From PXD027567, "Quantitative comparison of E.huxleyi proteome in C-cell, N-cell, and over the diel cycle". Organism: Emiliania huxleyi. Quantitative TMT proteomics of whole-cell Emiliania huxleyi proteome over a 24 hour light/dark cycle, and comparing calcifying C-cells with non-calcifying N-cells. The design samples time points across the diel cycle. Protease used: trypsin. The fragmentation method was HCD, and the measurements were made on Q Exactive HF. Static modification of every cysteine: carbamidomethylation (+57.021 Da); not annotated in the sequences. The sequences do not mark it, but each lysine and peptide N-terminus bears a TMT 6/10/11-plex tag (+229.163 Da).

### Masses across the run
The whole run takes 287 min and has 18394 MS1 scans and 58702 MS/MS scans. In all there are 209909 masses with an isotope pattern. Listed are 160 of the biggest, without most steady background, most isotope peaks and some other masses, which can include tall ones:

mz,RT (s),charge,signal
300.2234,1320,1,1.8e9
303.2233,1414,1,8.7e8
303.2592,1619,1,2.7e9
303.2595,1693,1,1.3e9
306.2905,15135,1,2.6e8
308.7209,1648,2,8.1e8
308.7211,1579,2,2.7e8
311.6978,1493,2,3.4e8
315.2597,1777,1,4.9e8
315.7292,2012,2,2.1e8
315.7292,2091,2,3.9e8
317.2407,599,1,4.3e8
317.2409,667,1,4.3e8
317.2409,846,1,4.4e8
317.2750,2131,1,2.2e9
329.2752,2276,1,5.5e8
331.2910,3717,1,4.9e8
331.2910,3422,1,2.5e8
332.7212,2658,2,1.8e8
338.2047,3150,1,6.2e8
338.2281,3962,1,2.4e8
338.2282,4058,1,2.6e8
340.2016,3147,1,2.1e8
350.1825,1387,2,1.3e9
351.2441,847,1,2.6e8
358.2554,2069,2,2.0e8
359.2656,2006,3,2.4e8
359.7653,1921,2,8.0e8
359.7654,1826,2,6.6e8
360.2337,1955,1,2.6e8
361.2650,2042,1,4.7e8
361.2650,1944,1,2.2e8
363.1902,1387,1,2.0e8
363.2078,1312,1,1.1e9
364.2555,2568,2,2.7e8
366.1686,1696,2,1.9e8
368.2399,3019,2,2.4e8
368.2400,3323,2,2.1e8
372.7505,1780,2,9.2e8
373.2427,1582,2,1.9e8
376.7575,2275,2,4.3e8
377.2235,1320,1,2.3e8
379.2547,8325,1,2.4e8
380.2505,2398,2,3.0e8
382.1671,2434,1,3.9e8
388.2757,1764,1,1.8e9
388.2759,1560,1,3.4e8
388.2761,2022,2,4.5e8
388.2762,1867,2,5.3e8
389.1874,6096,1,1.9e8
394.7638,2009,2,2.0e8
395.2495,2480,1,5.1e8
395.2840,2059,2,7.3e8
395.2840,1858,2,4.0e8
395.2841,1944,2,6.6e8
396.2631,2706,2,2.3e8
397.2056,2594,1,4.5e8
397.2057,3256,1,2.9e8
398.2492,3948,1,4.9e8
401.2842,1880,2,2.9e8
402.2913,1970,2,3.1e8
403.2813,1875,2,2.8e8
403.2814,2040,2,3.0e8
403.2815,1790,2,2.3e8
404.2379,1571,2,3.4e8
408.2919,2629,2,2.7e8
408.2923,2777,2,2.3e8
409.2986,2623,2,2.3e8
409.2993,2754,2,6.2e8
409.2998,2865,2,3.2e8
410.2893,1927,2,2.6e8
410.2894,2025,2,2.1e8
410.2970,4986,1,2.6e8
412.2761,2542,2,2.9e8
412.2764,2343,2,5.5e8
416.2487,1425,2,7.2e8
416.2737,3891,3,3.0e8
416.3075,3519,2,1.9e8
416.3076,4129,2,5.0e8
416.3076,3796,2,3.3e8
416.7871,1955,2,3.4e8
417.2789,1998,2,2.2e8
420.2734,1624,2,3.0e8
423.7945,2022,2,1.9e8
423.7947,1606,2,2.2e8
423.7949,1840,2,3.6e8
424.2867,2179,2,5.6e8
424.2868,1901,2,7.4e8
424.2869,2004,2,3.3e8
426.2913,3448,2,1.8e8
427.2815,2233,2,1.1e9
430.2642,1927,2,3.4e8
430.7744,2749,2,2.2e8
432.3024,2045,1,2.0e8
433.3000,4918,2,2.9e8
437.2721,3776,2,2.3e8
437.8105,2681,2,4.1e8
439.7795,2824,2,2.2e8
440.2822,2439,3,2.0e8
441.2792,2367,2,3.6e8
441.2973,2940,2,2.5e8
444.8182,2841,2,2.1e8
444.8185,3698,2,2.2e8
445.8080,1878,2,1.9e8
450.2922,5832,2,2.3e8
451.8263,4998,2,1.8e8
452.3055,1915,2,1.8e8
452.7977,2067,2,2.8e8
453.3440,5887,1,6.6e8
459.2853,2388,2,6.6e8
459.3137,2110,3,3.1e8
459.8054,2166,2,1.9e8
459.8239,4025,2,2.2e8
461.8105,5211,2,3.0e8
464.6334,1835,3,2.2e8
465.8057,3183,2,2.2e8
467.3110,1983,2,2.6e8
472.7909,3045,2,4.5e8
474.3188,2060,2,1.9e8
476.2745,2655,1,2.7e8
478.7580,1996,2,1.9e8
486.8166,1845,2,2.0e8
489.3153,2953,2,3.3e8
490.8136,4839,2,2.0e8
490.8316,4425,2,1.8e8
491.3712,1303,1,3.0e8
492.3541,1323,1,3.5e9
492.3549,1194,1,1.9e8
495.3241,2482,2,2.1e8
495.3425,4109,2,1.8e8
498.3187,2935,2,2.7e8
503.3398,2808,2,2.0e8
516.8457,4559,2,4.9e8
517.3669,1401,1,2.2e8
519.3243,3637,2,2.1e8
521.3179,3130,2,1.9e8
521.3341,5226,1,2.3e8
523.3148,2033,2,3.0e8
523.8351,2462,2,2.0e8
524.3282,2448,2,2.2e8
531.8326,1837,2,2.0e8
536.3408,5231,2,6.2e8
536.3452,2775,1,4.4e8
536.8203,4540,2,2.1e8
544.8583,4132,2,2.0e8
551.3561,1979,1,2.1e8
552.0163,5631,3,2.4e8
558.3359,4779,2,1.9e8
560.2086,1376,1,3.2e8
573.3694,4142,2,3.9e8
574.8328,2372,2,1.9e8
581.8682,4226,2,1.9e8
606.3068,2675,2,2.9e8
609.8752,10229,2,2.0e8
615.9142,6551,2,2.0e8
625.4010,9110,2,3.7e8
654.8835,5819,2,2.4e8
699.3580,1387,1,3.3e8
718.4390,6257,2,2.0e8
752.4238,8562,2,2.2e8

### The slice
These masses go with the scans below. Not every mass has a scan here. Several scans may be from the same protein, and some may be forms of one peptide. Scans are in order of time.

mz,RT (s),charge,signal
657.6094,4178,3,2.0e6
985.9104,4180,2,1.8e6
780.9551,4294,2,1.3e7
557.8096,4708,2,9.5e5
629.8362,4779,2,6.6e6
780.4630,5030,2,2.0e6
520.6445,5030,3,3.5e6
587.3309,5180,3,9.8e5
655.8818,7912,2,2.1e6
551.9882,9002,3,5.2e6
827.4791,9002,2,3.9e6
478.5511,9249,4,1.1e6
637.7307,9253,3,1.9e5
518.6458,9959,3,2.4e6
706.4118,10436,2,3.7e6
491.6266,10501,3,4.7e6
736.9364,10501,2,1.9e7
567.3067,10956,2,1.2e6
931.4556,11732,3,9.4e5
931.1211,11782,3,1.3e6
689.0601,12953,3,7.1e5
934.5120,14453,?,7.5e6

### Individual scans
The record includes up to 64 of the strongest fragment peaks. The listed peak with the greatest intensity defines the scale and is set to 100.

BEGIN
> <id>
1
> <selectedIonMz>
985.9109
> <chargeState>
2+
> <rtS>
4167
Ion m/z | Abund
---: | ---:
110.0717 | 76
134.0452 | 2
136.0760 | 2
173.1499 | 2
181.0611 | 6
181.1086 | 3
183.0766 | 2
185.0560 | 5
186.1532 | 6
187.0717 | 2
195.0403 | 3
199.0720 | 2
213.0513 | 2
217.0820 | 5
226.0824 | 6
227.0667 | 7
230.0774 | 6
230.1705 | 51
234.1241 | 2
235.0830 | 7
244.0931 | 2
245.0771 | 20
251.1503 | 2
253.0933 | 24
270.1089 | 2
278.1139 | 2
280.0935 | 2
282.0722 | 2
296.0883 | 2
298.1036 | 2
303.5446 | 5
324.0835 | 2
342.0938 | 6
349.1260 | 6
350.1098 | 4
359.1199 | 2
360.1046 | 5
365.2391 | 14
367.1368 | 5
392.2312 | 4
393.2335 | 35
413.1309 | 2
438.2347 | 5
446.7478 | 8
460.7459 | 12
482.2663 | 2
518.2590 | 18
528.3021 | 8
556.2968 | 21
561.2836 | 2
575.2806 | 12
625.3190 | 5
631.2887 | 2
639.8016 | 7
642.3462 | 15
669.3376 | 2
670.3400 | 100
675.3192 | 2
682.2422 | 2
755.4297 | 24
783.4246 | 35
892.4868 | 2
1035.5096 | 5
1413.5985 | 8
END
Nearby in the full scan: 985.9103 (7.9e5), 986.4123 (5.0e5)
Call: YYNIHDNEADEDED 99%
Identified fragments: 110.0717 = Imm-H; 134.0452 = y1; 136.0760 = Imm-Y; 187.0717 = internal-AD; 226.0824 = internal-NE-H2O; 230.0774 = internal-DN; 230.1705 = whole tag; 244.0931 = internal-NE; 245.0771 = y2-H2O; 251.1503 = internal-IH; 253.0933 = internal-HD; 278.1139 = internal-YN; 359.1199 = internal-DNE; 360.1046 = y3-H2O; 365.2391 = a1; 367.1368 = internal-HDN; 393.2335 = b1; 528.3021 = a2; 556.2968 = b2; 575.2806 = b7++; 631.2887 = b8-NH3++; 639.8016 = b8++; 642.3462 = a3; 670.3400 = b3; 675.3192 = b9++; 755.4297 = a4; 783.4246 = b4; 1035.5096 = b6

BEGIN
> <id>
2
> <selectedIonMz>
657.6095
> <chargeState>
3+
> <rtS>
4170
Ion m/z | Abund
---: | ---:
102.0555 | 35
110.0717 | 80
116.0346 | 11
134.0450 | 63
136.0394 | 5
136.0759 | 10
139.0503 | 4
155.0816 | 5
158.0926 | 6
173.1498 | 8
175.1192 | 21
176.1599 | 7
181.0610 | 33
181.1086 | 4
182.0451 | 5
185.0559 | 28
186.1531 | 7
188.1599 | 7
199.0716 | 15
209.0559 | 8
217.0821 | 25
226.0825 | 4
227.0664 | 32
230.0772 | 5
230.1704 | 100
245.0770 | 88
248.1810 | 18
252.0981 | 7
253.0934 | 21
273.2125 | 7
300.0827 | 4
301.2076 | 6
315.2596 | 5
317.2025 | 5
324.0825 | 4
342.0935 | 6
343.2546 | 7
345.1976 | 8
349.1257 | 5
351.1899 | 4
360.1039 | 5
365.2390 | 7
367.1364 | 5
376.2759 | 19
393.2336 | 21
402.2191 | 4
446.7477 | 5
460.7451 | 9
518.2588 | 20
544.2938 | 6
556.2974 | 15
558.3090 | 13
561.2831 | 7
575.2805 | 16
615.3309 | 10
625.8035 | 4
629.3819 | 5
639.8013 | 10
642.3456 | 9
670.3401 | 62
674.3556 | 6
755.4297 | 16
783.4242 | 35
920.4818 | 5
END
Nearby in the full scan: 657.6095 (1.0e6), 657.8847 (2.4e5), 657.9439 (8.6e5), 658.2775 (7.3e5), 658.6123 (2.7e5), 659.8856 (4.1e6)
The same neutral mass as scan 1, at another charge and at about the same time. The peaks in common include that scan's b1, b2, b3, b4, b7++, b8++ and y1.
Call: YYNIHDNEADEDED 99%
Identified fragments: 102.0555 = Imm-E; 110.0717 = Imm-H; 116.0346 = y1-H2O; 134.0450 = y1; 136.0759 = Imm-Y; 230.0772 = internal-DN; 230.1704 = whole tag; 245.0770 = y2-H2O; 253.0934 = internal-HD; 360.1039 = y3-H2O; 365.2390 = a1; 367.1364 = internal-HDN; 393.2336 = b1; 460.7451 = b5++; 518.2588 = b6++; 556.2974 = b2; 575.2805 = b7++; 639.8013 = b8++; 642.3456 = a3; 670.3401 = b3; 755.4297 = a4; 783.4242 = b4; 920.4818 = b5

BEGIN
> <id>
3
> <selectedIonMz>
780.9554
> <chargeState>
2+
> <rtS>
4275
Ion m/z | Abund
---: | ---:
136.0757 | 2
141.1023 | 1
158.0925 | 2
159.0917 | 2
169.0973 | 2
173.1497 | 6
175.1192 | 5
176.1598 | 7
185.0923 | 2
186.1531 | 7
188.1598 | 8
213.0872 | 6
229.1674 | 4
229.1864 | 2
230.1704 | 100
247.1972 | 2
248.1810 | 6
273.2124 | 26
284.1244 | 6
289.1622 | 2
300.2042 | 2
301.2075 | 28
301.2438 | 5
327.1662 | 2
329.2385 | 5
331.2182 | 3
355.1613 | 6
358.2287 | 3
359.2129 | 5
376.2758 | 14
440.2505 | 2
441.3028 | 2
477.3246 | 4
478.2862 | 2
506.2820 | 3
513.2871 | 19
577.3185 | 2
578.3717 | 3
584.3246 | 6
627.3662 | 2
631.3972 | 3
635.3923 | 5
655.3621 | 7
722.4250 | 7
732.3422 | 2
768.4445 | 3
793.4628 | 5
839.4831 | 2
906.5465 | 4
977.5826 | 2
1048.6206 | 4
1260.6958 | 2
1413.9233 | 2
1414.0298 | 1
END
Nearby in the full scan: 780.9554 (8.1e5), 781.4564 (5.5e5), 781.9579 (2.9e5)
Call: no confident match

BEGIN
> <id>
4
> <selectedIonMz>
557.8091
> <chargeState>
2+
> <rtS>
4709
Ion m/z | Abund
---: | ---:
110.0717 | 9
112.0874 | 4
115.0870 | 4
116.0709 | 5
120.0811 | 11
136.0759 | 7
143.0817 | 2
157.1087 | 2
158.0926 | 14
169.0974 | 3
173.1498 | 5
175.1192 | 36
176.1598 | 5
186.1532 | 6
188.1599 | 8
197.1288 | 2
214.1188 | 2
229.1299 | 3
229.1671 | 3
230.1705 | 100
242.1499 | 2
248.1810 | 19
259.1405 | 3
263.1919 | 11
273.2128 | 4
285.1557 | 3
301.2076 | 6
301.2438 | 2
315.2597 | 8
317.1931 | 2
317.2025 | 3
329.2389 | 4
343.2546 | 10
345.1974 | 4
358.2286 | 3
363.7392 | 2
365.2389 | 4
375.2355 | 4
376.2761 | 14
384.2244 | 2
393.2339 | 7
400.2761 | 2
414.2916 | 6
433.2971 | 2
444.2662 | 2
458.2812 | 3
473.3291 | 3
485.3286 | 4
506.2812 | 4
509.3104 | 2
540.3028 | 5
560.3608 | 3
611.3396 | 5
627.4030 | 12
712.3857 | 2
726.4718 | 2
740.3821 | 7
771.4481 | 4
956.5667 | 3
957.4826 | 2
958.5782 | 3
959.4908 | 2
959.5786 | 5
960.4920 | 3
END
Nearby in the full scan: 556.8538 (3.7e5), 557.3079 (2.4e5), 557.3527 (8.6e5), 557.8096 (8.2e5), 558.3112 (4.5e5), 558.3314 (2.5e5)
Call: YFAEVTR 90%
Identified fragments: 112.0874 = Imm-R-NH3; 120.0811 = Imm-F; 136.0759 = Imm-Y; 157.1087 = y1-H2O; 158.0926 = y1-NH3; 175.1192 = y1; 230.1705 = whole tag; 259.1405 = y2-NH3; 365.2389 = a1; 375.2355 = y3; 393.2339 = b1; 540.3028 = b2; 611.3396 = b3; 712.3857 = a4; 740.3821 = b4

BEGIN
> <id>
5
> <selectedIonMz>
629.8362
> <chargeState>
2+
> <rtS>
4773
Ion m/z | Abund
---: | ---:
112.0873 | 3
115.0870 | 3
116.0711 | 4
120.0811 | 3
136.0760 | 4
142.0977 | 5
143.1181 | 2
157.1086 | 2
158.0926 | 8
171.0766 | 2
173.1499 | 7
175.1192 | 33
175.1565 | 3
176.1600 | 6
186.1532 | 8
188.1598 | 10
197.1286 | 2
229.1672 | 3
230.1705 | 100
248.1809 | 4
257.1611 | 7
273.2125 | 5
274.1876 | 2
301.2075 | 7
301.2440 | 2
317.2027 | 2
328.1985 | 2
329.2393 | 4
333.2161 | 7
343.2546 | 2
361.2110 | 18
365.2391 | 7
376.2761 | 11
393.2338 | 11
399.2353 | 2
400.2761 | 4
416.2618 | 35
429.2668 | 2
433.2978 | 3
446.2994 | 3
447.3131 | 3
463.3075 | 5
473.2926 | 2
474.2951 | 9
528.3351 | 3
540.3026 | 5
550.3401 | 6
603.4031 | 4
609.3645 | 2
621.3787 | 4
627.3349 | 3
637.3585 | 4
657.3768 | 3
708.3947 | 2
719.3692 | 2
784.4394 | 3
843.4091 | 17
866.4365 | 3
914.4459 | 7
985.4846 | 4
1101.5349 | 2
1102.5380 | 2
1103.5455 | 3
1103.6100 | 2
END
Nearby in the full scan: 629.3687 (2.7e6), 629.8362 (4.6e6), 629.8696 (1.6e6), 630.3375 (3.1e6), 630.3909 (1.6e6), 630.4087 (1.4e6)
Call: YFSTDAAVR 99%
Identified fragments: 112.0873 = Imm-R-NH3; 120.0811 = Imm-F; 136.0760 = Imm-Y; 157.1086 = y1-H2O; 158.0926 = y1-NH3; 175.1192 = y1; 230.1705 = whole tag; 257.1611 = y2-NH3; 274.1876 = y2; 328.1985 = y3-NH3; 365.2391 = a1; 393.2338 = b1; 399.2353 = y4-NH3; 416.2618 = y4; 540.3026 = b2; 627.3349 = b3; 719.3692 = y7; 843.4091 = b5; 866.4365 = y8; 914.4459 = b6; 985.4846 = b7
Probably mixed in: MLYASSK, 2+, precursor 629.37. Ions: 376.2761 = y1; 463.3075 = y2; 474.2951 = b2; 550.3401 = y3; 621.3787 = y4; 637.3585 = b3; 708.3947 = b4; 784.4394 = y5

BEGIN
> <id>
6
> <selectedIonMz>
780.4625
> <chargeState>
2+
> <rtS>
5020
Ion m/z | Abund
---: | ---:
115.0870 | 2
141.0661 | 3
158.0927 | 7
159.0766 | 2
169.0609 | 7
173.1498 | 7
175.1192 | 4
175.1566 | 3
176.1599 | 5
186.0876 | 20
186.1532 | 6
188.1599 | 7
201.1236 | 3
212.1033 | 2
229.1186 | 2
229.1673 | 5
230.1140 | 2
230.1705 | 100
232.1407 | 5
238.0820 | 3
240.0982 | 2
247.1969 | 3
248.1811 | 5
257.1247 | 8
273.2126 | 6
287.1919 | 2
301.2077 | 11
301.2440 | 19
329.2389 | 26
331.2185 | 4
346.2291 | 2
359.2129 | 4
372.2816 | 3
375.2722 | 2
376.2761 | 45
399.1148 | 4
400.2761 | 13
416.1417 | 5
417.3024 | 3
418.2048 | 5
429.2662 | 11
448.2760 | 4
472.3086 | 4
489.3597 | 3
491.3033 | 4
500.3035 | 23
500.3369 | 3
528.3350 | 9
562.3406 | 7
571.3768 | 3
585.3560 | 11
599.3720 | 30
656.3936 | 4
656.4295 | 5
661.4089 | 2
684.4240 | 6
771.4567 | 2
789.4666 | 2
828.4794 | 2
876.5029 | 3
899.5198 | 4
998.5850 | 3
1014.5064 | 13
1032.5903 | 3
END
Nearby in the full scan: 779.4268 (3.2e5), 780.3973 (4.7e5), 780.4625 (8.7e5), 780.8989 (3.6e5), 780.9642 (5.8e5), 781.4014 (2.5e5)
Call: VAQGVSGAVADK 99%
Identified fragments: 230.1705 = whole tag; 257.1247 = internal-AQG; 301.2440 = a1; 329.2389 = b1; 372.2816 = a2; 376.2761 = y1; 400.2761 = b2; 491.3033 = y2; 500.3369 = a3; 528.3350 = b3; 562.3406 = y3; 585.3560 = b4; 656.4295 = a5; 661.4089 = y4; 684.4240 = b5; 771.4567 = b6; 789.4666 = y6; 828.4794 = b7; 876.5029 = y7; 899.5198 = b8; 998.5850 = b9; 1032.5903 = y9

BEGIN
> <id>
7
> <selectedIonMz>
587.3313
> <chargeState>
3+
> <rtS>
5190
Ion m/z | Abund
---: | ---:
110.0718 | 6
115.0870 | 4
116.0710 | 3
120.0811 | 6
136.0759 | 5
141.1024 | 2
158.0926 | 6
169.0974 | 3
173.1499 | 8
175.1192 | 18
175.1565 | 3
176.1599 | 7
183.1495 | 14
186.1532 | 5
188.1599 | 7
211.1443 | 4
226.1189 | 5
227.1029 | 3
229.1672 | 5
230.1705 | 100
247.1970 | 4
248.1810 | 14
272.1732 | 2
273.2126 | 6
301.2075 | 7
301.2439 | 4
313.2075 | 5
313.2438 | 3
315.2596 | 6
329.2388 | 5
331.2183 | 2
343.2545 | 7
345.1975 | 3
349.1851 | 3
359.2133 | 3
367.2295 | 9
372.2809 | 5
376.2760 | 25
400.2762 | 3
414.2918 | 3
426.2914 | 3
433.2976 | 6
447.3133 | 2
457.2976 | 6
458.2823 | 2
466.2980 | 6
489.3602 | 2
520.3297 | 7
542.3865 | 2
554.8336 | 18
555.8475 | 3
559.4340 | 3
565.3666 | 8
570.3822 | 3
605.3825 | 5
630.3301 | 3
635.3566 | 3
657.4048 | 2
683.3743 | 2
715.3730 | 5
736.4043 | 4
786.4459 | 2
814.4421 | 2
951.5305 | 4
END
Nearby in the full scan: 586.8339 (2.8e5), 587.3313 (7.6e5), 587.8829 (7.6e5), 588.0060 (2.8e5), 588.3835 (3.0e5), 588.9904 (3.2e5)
Call: HGFSGVPITDSGK 95%
Identified fragments: 110.0718 = Imm-H; 120.0811 = Imm-F; 230.1705 = whole tag; 349.1851 = b5-H2O++; 367.2295 = b1; 376.2760 = y1; 433.2976 = y2; 520.3297 = y3; 635.3566 = y4; 715.3730 = b5; 736.4043 = y5; 786.4459 = a6; 814.4421 = b6

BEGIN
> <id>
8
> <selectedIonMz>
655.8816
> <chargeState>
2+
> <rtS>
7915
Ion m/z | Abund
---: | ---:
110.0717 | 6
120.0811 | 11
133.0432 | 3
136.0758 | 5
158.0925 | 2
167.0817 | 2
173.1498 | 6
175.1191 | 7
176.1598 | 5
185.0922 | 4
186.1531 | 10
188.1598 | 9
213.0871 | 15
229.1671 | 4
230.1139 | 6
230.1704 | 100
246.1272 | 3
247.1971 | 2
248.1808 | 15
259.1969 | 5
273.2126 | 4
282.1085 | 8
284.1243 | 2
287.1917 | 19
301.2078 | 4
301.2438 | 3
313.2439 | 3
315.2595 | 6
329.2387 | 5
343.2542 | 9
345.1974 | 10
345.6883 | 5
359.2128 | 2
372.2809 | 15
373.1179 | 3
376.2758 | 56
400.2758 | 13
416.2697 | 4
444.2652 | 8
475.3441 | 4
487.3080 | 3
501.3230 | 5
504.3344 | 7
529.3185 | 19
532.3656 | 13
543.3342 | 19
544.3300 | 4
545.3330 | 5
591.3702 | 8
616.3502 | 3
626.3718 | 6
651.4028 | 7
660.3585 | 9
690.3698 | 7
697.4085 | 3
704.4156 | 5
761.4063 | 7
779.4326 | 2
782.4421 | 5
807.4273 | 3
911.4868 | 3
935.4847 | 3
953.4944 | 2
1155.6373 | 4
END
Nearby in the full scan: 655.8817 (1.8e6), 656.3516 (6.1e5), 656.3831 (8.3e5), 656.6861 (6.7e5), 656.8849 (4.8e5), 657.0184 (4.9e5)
Call: none found

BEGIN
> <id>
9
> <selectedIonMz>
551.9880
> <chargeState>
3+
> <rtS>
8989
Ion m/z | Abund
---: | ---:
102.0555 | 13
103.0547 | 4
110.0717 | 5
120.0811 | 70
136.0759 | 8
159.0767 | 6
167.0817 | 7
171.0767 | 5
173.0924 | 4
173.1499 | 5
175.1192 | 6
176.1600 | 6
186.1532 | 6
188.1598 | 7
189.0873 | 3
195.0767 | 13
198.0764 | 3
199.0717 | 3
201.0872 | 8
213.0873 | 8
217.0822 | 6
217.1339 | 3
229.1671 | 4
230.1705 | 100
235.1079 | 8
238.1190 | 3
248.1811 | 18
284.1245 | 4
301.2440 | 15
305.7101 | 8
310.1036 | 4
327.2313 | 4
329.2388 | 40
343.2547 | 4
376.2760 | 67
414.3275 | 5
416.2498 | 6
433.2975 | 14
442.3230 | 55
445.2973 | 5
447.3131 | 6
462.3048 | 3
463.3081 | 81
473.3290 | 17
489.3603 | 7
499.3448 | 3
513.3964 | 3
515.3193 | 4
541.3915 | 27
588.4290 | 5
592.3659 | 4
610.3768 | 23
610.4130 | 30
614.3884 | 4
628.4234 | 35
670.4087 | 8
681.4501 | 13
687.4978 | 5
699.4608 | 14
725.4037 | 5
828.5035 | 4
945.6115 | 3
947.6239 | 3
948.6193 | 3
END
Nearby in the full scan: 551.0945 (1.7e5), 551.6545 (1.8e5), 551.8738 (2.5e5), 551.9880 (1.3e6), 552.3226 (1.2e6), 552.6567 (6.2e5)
Call: VIVSAETDFSK 99%
Identified fragments: 102.0555 = Imm-E; 120.0811 = Imm-F; 159.0767 = internal-SA; 173.0924 = internal-AE-CO; 189.0873 = internal-TD-CO; 199.0717 = internal-TD-H2O; 201.0872 = internal-AE; 217.0822 = internal-TD; 230.1705 = whole tag; 235.1079 = internal-FS; 301.2440 = a1; 329.2388 = b1; 376.2760 = y1; 414.3275 = a2; 442.3230 = b2; 445.2973 = y2-H2O; 463.3081 = y2; 513.3964 = a3; 541.3915 = b3; 592.3659 = y3-H2O; 610.3768 = y3; 610.4130 = b4-H2O; 628.4234 = b4; 681.4501 = b5-H2O; 699.4608 = b5; 725.4037 = y4; 828.5035 = b6

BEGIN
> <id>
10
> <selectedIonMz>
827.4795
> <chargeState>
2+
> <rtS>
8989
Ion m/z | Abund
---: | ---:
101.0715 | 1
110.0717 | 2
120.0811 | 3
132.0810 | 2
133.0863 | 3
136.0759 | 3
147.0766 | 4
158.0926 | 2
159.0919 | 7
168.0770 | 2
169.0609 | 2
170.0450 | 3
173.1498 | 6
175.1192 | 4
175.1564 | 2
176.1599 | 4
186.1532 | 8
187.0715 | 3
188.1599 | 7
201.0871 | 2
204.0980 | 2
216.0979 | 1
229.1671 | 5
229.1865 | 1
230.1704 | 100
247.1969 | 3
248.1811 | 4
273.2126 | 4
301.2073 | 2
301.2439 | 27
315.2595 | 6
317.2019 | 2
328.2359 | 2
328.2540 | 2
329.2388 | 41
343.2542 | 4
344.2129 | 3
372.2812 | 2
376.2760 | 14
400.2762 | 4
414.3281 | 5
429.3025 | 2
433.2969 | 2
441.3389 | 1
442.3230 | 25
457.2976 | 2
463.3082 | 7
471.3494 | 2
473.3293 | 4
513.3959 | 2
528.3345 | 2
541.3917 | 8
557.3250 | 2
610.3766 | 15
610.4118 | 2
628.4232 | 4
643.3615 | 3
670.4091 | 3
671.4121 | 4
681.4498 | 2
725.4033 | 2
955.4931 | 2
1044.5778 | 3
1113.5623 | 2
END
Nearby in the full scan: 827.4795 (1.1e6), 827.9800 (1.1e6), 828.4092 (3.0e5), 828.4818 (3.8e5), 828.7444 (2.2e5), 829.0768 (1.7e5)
Same neutral mass as scan 9, at another charge and at about the same time. The peaks in common include that scan's b1, b2, b3, b4, y1, y2, y3 and y4.
Call: VIVSAETDFSK 99%
Identified fragments: 120.0811 = Imm-F; 201.0871 = internal-AE; 230.1704 = whole tag; 301.2439 = a1; 329.2388 = b1; 376.2760 = y1; 414.3281 = a2; 442.3230 = b2; 463.3082 = y2; 513.3959 = a3; 541.3917 = b3; 610.3766 = y3; 610.4118 = b4-H2O; 628.4232 = b4; 681.4498 = b5-H2O; 725.4033 = y4; 955.4931 = y6; 1044.5778 = b8; 1113.5623 = y8

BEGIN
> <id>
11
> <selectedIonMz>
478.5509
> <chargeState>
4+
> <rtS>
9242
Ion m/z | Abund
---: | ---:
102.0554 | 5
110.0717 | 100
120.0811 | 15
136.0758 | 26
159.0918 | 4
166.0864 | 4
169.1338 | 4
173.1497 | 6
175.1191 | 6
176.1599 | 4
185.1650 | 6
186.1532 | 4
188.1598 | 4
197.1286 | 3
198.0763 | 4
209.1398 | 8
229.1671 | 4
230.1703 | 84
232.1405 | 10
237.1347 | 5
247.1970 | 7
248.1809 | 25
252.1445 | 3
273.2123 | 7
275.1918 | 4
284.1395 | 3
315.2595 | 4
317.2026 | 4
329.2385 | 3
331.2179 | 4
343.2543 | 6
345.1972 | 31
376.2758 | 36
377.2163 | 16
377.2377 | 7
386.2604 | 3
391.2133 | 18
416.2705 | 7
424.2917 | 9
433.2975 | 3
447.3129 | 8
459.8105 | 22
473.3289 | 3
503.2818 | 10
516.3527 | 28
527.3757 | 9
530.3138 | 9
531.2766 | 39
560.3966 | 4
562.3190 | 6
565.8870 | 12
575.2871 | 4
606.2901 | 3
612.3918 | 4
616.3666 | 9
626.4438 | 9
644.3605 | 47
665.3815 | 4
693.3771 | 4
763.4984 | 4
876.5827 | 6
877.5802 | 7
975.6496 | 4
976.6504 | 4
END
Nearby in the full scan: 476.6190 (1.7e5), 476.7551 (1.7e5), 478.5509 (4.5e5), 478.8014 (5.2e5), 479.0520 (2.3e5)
Call: DWLHVIANKK 99%
Identified fragments: 110.0717 = Imm-H; 159.0918 = Imm-W; 209.1398 = internal-HV-CO; 230.1703 = whole tag; 237.1347 = internal-HV; 317.2026 = a1; 345.1972 = b1; 376.2758 = y1; 391.2133 = b4++; 424.2917 = y3++; 459.8105 = y4++; 503.2818 = a2; 516.3527 = y5++; 531.2766 = b2; 565.8870 = y6++; 616.3666 = a3; 644.3605 = b3

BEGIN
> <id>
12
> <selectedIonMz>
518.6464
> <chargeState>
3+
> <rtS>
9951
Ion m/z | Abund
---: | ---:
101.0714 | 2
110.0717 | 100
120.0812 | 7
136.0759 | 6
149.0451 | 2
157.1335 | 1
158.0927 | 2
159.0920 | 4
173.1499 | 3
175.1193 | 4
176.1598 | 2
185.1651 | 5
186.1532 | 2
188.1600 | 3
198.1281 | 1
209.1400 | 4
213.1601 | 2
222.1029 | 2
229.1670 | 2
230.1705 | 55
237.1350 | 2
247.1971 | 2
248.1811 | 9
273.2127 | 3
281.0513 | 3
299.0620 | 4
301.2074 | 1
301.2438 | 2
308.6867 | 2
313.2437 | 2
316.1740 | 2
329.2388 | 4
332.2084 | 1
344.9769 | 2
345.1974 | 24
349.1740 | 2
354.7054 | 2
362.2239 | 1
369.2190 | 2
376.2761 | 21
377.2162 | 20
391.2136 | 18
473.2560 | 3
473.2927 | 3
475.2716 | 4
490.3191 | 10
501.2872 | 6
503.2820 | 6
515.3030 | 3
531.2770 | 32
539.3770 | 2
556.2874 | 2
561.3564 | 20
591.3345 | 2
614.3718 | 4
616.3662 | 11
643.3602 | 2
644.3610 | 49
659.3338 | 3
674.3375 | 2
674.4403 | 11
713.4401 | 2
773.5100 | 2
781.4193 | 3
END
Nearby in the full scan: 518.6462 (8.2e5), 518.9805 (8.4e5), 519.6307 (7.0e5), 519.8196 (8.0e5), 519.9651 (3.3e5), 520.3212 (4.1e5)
Against scan 11, the neutral mass is about 357.26 Da lighter. The peaks in common include scan 11's b1, b2, b3, b4++ and y1.
Call: DWLHVIANK 99%
Identified fragments: 110.0717 = Imm-H; 159.0920 = Imm-W; 185.1651 = internal-VI-CO; 209.1400 = internal-HV-CO; 213.1601 = internal-VI; 230.1705 = whole tag; 237.1350 = internal-HV; 345.1974 = b1; 376.2761 = y1; 391.2136 = b4++; 473.2927 = y2-NH3; 490.3191 = y2; 503.2820 = a2; 531.2770 = b2; 561.3564 = y3; 616.3662 = a3; 644.3610 = b3; 674.4403 = y4; 773.5100 = y5; 781.4193 = b4
Probably mixed in: VGDIVVAGAQWGR, 3+, precursor 519.63. Ions: 175.1193 = y1; 501.2872 = b3; 614.3718 = b4; 674.3375 = y6; 713.4401 = b5

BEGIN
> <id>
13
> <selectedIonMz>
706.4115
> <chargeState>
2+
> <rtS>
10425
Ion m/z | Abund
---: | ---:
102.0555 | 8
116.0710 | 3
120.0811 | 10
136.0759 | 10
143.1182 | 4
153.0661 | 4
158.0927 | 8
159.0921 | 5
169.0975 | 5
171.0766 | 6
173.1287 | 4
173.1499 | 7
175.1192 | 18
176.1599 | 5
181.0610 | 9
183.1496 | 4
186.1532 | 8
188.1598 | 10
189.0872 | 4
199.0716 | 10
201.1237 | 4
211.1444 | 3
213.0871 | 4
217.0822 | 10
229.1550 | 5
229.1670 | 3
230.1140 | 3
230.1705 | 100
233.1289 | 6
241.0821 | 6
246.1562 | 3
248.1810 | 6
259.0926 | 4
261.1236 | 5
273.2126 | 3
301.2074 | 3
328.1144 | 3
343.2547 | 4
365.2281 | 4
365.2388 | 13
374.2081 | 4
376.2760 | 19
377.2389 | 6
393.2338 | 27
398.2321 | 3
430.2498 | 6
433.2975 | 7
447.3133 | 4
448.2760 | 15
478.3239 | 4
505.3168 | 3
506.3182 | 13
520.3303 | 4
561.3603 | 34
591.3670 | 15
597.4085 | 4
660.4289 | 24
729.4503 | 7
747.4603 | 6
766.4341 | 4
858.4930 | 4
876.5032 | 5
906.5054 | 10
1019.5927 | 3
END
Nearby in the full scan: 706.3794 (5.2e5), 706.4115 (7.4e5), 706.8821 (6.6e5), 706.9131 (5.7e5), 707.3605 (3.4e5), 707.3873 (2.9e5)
Call: YLPYLSTGLR 60%
Identified fragments: 136.0759 = Imm-Y; 158.0927 = y1-NH3; 175.1192 = y1; 230.1705 = whole tag; 365.2388 = a1; 393.2338 = b1; 478.3239 = a2; 506.3182 = b2; 766.4341 = b4; 906.5054 = y8; 1019.5927 = y9

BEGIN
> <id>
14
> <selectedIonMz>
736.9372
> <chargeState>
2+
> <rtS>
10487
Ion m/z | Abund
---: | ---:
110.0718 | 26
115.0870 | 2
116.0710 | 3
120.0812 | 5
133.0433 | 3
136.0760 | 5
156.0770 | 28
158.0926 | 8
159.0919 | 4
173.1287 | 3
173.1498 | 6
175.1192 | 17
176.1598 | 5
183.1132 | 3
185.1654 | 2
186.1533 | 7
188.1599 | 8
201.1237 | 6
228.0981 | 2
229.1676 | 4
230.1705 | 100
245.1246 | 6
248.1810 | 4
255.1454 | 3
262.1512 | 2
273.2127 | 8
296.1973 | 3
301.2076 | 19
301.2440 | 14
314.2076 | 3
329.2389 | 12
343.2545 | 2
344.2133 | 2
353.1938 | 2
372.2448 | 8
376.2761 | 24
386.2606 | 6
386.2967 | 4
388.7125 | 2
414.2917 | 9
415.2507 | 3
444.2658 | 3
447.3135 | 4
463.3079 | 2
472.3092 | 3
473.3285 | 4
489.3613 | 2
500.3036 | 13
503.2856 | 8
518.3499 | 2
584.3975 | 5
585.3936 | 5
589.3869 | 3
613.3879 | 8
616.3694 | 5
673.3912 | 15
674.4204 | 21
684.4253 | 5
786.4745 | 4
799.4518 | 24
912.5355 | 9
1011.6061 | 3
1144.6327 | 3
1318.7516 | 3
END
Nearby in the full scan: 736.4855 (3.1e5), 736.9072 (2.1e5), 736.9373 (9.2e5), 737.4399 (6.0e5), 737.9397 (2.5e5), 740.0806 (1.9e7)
Call: VGNLADLVTVSR 99%
Identified fragments: 158.0926 = y1-NH3; 175.1192 = y1; 230.1705 = whole tag; 245.1246 = y2-NH3; 262.1512 = y2; 296.1973 = internal-LVT-H2O; 301.2440 = a1; 314.2076 = internal-LVT; 329.2389 = b1; 386.2606 = b2; 472.3092 = a3; 500.3036 = b3; 585.3936 = a4; 613.3879 = b4; 674.4204 = y6; 684.4253 = b5; 799.4518 = b6; 912.5355 = b7; 1011.6061 = b8; 1144.6327 = y11

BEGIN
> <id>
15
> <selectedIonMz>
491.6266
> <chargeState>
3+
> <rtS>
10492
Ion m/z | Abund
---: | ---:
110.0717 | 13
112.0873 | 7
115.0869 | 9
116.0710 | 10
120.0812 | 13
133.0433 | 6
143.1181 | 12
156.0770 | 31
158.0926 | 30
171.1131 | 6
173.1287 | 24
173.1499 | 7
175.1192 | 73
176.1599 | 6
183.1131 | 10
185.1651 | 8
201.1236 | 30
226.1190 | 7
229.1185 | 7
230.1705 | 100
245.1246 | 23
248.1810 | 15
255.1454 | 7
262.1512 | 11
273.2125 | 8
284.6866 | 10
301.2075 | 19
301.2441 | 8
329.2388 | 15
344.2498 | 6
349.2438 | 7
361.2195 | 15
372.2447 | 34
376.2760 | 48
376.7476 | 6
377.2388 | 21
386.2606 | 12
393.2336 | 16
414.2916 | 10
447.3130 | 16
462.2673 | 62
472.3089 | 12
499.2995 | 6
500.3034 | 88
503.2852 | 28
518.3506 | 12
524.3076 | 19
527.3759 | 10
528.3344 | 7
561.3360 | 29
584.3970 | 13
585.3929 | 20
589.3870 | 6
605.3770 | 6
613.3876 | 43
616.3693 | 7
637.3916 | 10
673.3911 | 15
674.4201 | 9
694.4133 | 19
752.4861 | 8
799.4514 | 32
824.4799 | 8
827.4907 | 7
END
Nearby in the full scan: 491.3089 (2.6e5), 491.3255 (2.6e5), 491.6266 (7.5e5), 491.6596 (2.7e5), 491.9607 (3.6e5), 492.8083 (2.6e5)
Same neutral mass as scan 14, at another charge and at about the same time. Shared peaks include scan 14's b1, b2, b3, b4, b6, y1, y2 and y6.
Call: VGNLADLVTVSR 99%
Identified fragments: 112.0873 = Imm-R-NH3; 158.0926 = y1-NH3; 175.1192 = y1; 230.1705 = whole tag; 245.1246 = y2-NH3; 262.1512 = y2; 301.2441 = a1; 329.2388 = b1; 361.2195 = y3; 386.2606 = b2; 462.2673 = y4; 472.3089 = a3; 500.3034 = b3; 561.3360 = y5; 585.3929 = a4; 613.3876 = b4; 674.4201 = y6; 799.4514 = b6

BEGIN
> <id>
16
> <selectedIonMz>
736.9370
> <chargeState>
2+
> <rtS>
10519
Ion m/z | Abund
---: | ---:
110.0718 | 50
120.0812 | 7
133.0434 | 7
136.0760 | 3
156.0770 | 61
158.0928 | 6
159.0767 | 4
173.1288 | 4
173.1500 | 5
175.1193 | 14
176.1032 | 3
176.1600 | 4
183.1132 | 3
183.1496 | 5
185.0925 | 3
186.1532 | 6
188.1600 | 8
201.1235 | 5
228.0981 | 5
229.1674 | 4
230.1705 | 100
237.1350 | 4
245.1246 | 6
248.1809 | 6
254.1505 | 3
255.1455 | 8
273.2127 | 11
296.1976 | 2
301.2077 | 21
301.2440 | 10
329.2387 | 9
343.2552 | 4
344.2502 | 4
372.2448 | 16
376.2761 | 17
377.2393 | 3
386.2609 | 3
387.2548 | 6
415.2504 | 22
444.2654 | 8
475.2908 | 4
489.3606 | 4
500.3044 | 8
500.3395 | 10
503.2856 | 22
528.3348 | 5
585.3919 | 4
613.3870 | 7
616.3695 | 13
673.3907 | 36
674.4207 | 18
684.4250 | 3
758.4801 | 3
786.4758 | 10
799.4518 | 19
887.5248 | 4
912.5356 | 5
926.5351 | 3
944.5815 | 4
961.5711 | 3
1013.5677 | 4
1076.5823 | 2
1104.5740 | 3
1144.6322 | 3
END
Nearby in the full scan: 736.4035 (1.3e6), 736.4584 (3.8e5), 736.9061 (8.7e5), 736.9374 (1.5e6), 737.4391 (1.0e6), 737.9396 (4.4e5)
Same precursor as scan 14. Recurring here: scan 14's b3, b4, b5, b6, b7, y1, y6 and y11.
Call: VGNLADLVTVSR 99%
Identified fragments: 158.0928 = y1-NH3; 175.1193 = y1; 230.1705 = whole tag; 245.1246 = y2-NH3; 301.2440 = a1; 329.2387 = b1; 386.2609 = b2; 500.3044 = b3; 585.3919 = a4; 613.3870 = b4; 674.4207 = y6; 684.4250 = b5; 799.4518 = b6; 912.5356 = b7; 1144.6322 = y11

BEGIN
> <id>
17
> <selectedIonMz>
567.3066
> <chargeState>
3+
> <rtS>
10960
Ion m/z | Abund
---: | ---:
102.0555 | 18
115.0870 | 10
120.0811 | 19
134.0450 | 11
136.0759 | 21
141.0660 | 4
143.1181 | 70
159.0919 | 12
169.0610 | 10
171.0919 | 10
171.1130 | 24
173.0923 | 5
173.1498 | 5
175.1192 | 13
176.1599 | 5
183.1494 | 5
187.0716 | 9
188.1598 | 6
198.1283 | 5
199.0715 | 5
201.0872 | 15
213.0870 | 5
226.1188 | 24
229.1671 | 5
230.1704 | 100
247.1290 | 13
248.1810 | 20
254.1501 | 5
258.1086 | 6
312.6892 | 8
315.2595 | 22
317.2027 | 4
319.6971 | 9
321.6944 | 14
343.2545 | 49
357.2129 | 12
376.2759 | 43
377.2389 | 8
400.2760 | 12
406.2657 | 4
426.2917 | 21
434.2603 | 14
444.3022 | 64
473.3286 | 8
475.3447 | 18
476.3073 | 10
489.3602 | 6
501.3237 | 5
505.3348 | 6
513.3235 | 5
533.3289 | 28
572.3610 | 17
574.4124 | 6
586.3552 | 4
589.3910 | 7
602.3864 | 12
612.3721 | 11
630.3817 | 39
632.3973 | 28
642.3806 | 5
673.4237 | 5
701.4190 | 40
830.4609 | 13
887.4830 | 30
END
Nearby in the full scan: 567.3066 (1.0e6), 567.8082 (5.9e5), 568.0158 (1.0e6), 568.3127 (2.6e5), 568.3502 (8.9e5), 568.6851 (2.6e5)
Call: unknown

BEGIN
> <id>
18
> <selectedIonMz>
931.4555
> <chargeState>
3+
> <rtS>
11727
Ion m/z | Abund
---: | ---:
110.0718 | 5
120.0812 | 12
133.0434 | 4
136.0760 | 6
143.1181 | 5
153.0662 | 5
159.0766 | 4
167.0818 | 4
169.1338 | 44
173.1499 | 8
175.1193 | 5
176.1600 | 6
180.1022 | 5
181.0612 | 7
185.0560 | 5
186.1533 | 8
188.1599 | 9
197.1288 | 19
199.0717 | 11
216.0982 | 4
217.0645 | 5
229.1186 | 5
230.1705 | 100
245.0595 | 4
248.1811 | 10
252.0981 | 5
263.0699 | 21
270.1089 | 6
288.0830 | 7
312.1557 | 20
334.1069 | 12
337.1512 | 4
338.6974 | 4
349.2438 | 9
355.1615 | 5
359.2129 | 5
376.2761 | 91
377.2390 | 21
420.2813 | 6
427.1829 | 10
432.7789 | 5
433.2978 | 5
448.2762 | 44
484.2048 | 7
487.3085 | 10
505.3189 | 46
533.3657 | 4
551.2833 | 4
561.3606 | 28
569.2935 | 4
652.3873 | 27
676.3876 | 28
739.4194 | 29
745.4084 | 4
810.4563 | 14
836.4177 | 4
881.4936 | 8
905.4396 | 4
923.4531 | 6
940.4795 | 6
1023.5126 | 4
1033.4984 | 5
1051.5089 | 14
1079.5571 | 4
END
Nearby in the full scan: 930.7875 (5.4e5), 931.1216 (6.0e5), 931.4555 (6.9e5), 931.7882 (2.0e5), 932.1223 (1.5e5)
Call: FAIDCSQPVDDGIM(ox)DAASFEK selected as M+2 98%
Identified fragments: 120.0812 = Imm-F; 133.0434 = Imm-C(cam); 159.0766 = internal-AS; 169.1338 = internal-PV-CO; 197.1288 = internal-PV; 216.0982 = internal-SQ; 229.1186 = internal-ID; 230.1705 = whole tag; 263.0699 = internal-M(ox)D; 288.0830 = internal-DDG; 312.1557 = internal-PVD; 334.1069 = internal-M(ox)DA; 349.2438 = a1; 376.2761 = y1; 377.2390 = b1; 420.2813 = a2; 427.1829 = internal-PVDD; 448.2762 = b2; 484.2048 = internal-PVDDG; 487.3085 = y2-H2O; 505.3189 = y2; 533.3657 = a3; 561.3606 = b3; 652.3873 = y3; 676.3876 = b4; 739.4194 = y4; 810.4563 = y5; 836.4177 = b5; 881.4936 = y6; 905.4396 = b6-H2O; 923.4531 = b6; 1023.5126 = a7; 1033.4984 = b7-H2O; 1051.5089 = b7; 1079.5571 = y8-CH4SO

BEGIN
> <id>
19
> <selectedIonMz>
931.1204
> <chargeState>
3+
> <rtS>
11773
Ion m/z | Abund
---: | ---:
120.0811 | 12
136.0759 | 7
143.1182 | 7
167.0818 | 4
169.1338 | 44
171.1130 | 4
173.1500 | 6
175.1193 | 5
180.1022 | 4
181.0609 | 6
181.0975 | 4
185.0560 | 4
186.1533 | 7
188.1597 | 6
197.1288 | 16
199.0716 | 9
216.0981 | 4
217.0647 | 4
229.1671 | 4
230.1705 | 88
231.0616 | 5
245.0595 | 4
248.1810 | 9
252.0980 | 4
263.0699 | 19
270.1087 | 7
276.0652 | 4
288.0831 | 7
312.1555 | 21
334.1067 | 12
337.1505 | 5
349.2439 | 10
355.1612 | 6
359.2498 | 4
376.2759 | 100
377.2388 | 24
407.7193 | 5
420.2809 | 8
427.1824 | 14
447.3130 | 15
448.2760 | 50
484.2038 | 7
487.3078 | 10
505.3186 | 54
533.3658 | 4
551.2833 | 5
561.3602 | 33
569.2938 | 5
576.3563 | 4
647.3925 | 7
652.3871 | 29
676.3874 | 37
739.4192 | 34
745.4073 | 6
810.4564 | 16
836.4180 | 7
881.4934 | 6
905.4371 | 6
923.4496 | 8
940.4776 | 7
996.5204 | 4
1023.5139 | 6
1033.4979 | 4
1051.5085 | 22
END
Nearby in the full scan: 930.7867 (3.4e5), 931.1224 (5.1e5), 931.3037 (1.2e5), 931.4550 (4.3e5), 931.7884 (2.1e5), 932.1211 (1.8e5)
Call: FAIDCSQPVDDGIM(ox)DAASFEK selected as M+1 98%
Identified fragments: 120.0811 = Imm-F; 143.1182 = internal-GI-CO; 169.1338 = internal-PV-CO; 171.1130 = internal-GI; 197.1288 = internal-PV; 216.0981 = internal-SQ; 230.1705 = whole tag; 231.0616 = internal-DD; 263.0699 = internal-M(ox)D; 276.0652 = internal-DC; 288.0831 = internal-DDG; 312.1555 = internal-PVD; 334.1067 = internal-M(ox)DA; 349.2439 = a1; 359.2498 = y1-NH3; 376.2759 = y1; 377.2388 = b1; 420.2809 = a2; 427.1824 = internal-PVDD; 448.2760 = b2; 484.2038 = internal-PVDDG; 487.3078 = y2-H2O; 505.3186 = y2; 533.3658 = a3; 561.3602 = b3; 652.3871 = y3; 676.3874 = b4; 739.4192 = y4; 810.4564 = y5; 836.4180 = b5; 881.4934 = y6; 905.4371 = b6-H2O; 923.4496 = b6; 996.5204 = y7; 1023.5139 = a7; 1033.4979 = b7-H2O; 1051.5085 = b7

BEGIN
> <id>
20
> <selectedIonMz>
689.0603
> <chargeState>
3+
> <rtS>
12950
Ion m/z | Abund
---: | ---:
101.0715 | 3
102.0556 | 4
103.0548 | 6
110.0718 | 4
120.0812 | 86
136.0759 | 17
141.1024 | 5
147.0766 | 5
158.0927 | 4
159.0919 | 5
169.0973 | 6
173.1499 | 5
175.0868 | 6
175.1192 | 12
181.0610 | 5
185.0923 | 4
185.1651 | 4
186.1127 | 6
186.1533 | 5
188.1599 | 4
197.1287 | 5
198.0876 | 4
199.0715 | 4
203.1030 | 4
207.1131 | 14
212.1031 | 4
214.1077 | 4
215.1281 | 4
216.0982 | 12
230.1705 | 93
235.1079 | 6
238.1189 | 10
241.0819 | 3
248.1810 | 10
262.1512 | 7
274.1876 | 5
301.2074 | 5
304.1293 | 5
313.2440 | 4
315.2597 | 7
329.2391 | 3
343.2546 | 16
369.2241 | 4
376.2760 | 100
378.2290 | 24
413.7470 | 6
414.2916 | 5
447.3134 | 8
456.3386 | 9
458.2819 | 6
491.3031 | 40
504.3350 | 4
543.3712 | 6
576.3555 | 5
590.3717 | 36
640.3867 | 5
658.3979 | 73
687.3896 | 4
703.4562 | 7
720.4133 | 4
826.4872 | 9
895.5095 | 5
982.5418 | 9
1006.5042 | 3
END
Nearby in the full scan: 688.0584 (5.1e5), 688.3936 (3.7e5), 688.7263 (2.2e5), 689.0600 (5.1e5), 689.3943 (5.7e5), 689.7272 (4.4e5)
Call: LLSDPASSFSQLVDK 99%
Identified fragments: 101.0715 = Imm-Q; 120.0812 = Imm-F; 141.1024 = internal-PA-CO; 169.0973 = internal-PA; 198.0876 = internal-SQ-H2O; 207.1131 = internal-SF-CO; 216.0982 = internal-SQ; 230.1705 = whole tag; 235.1079 = internal-SF; 315.2597 = a1; 343.2546 = b1; 376.2760 = y1; 456.3386 = b2; 491.3031 = y2; 543.3712 = b3; 590.3717 = y3; 640.3867 = b4-H2O; 658.3979 = b4; 703.4562 = y4; 826.4872 = b6; 895.5095 = b7-H2O; 982.5418 = b8-H2O

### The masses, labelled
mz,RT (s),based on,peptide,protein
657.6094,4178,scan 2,YYNIHDNEADEDED,Large ribosomal subunit protein eL22 (R1DP62)
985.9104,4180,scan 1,YYNIHDNEADEDED,Large ribosomal subunit protein eL22 (R1DP62)
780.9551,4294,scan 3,not assigned,-
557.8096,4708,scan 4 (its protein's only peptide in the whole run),YFAEVTR,AMP deaminase (R1DGA9) (rests on one peptide)
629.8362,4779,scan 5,YFSTDAAVR,Inosine-5'-monophosphate dehydrogenase (R1FFU5)
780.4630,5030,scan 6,VAQGVSGAVADK,Inosine-5'-monophosphate dehydrogenase (R1FFU5)
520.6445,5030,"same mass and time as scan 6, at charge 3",VAQGVSGAVADK,Inosine-5'-monophosphate dehydrogenase (R1FFU5)
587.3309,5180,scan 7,HGFSGVPITDSGK,Inosine-5'-monophosphate dehydrogenase (R1FFU5)
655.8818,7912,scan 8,not assigned,-
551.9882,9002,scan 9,VIVSAETDFSK,Large ribosomal subunit protein eL22 (R1DP62)
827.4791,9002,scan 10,VIVSAETDFSK,Large ribosomal subunit protein eL22 (R1DP62)
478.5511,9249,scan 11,DWLHVIANKK,Large ribosomal subunit protein eL22 (R1DP62)
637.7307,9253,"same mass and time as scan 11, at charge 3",DWLHVIANKK,Large ribosomal subunit protein eL22 (R1DP62)
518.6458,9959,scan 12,DWLHVIANK,Large ribosomal subunit protein eL22 (R1DP62)
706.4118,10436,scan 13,YLPYLSTGLR (uncertain),"Inosine-5'-monophosphate dehydrogenase (R1FFU5), if the peptide is right"
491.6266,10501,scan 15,VGNLADLVTVSR,Large ribosomal subunit protein eL22 (R1DP62)
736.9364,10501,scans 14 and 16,VGNLADLVTVSR,Large ribosomal subunit protein eL22 (R1DP62)
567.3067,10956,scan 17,not assigned,-
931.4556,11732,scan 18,FAIDCSQPVDDGIM(ox)DAASFEK selected as M+2,Large ribosomal subunit protein eL22 (R1DP62)
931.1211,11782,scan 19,FAIDCSQPVDDGIM(ox)DAASFEK selected as M+1,Large ribosomal subunit protein eL22 (R1DP62)
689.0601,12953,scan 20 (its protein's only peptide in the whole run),LLSDPASSFSQLVDK,ABC transporter (R1FK42) (rests on one peptide)
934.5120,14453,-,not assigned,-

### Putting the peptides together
- Scans 1, 2, 9, 10, 11, 12, 14, 15, 16, 18 and 19: 6 peptides of Large ribosomal subunit protein eL22 (EMIHUDRAFT_416466, R1DP62). These scans cover residues 16-36, 48-59, 64-74, 92-101 and 108-121 of its 121 residues.
- Scans 5, 6 and 7: 3 peptides of Inosine-5'-monophosphate dehydrogenase (EMIHUDRAFT_454744, R1FFU5). These scans cover residues 136-148 and 404-424 of its 489 residues. Scan 13 may belong here too.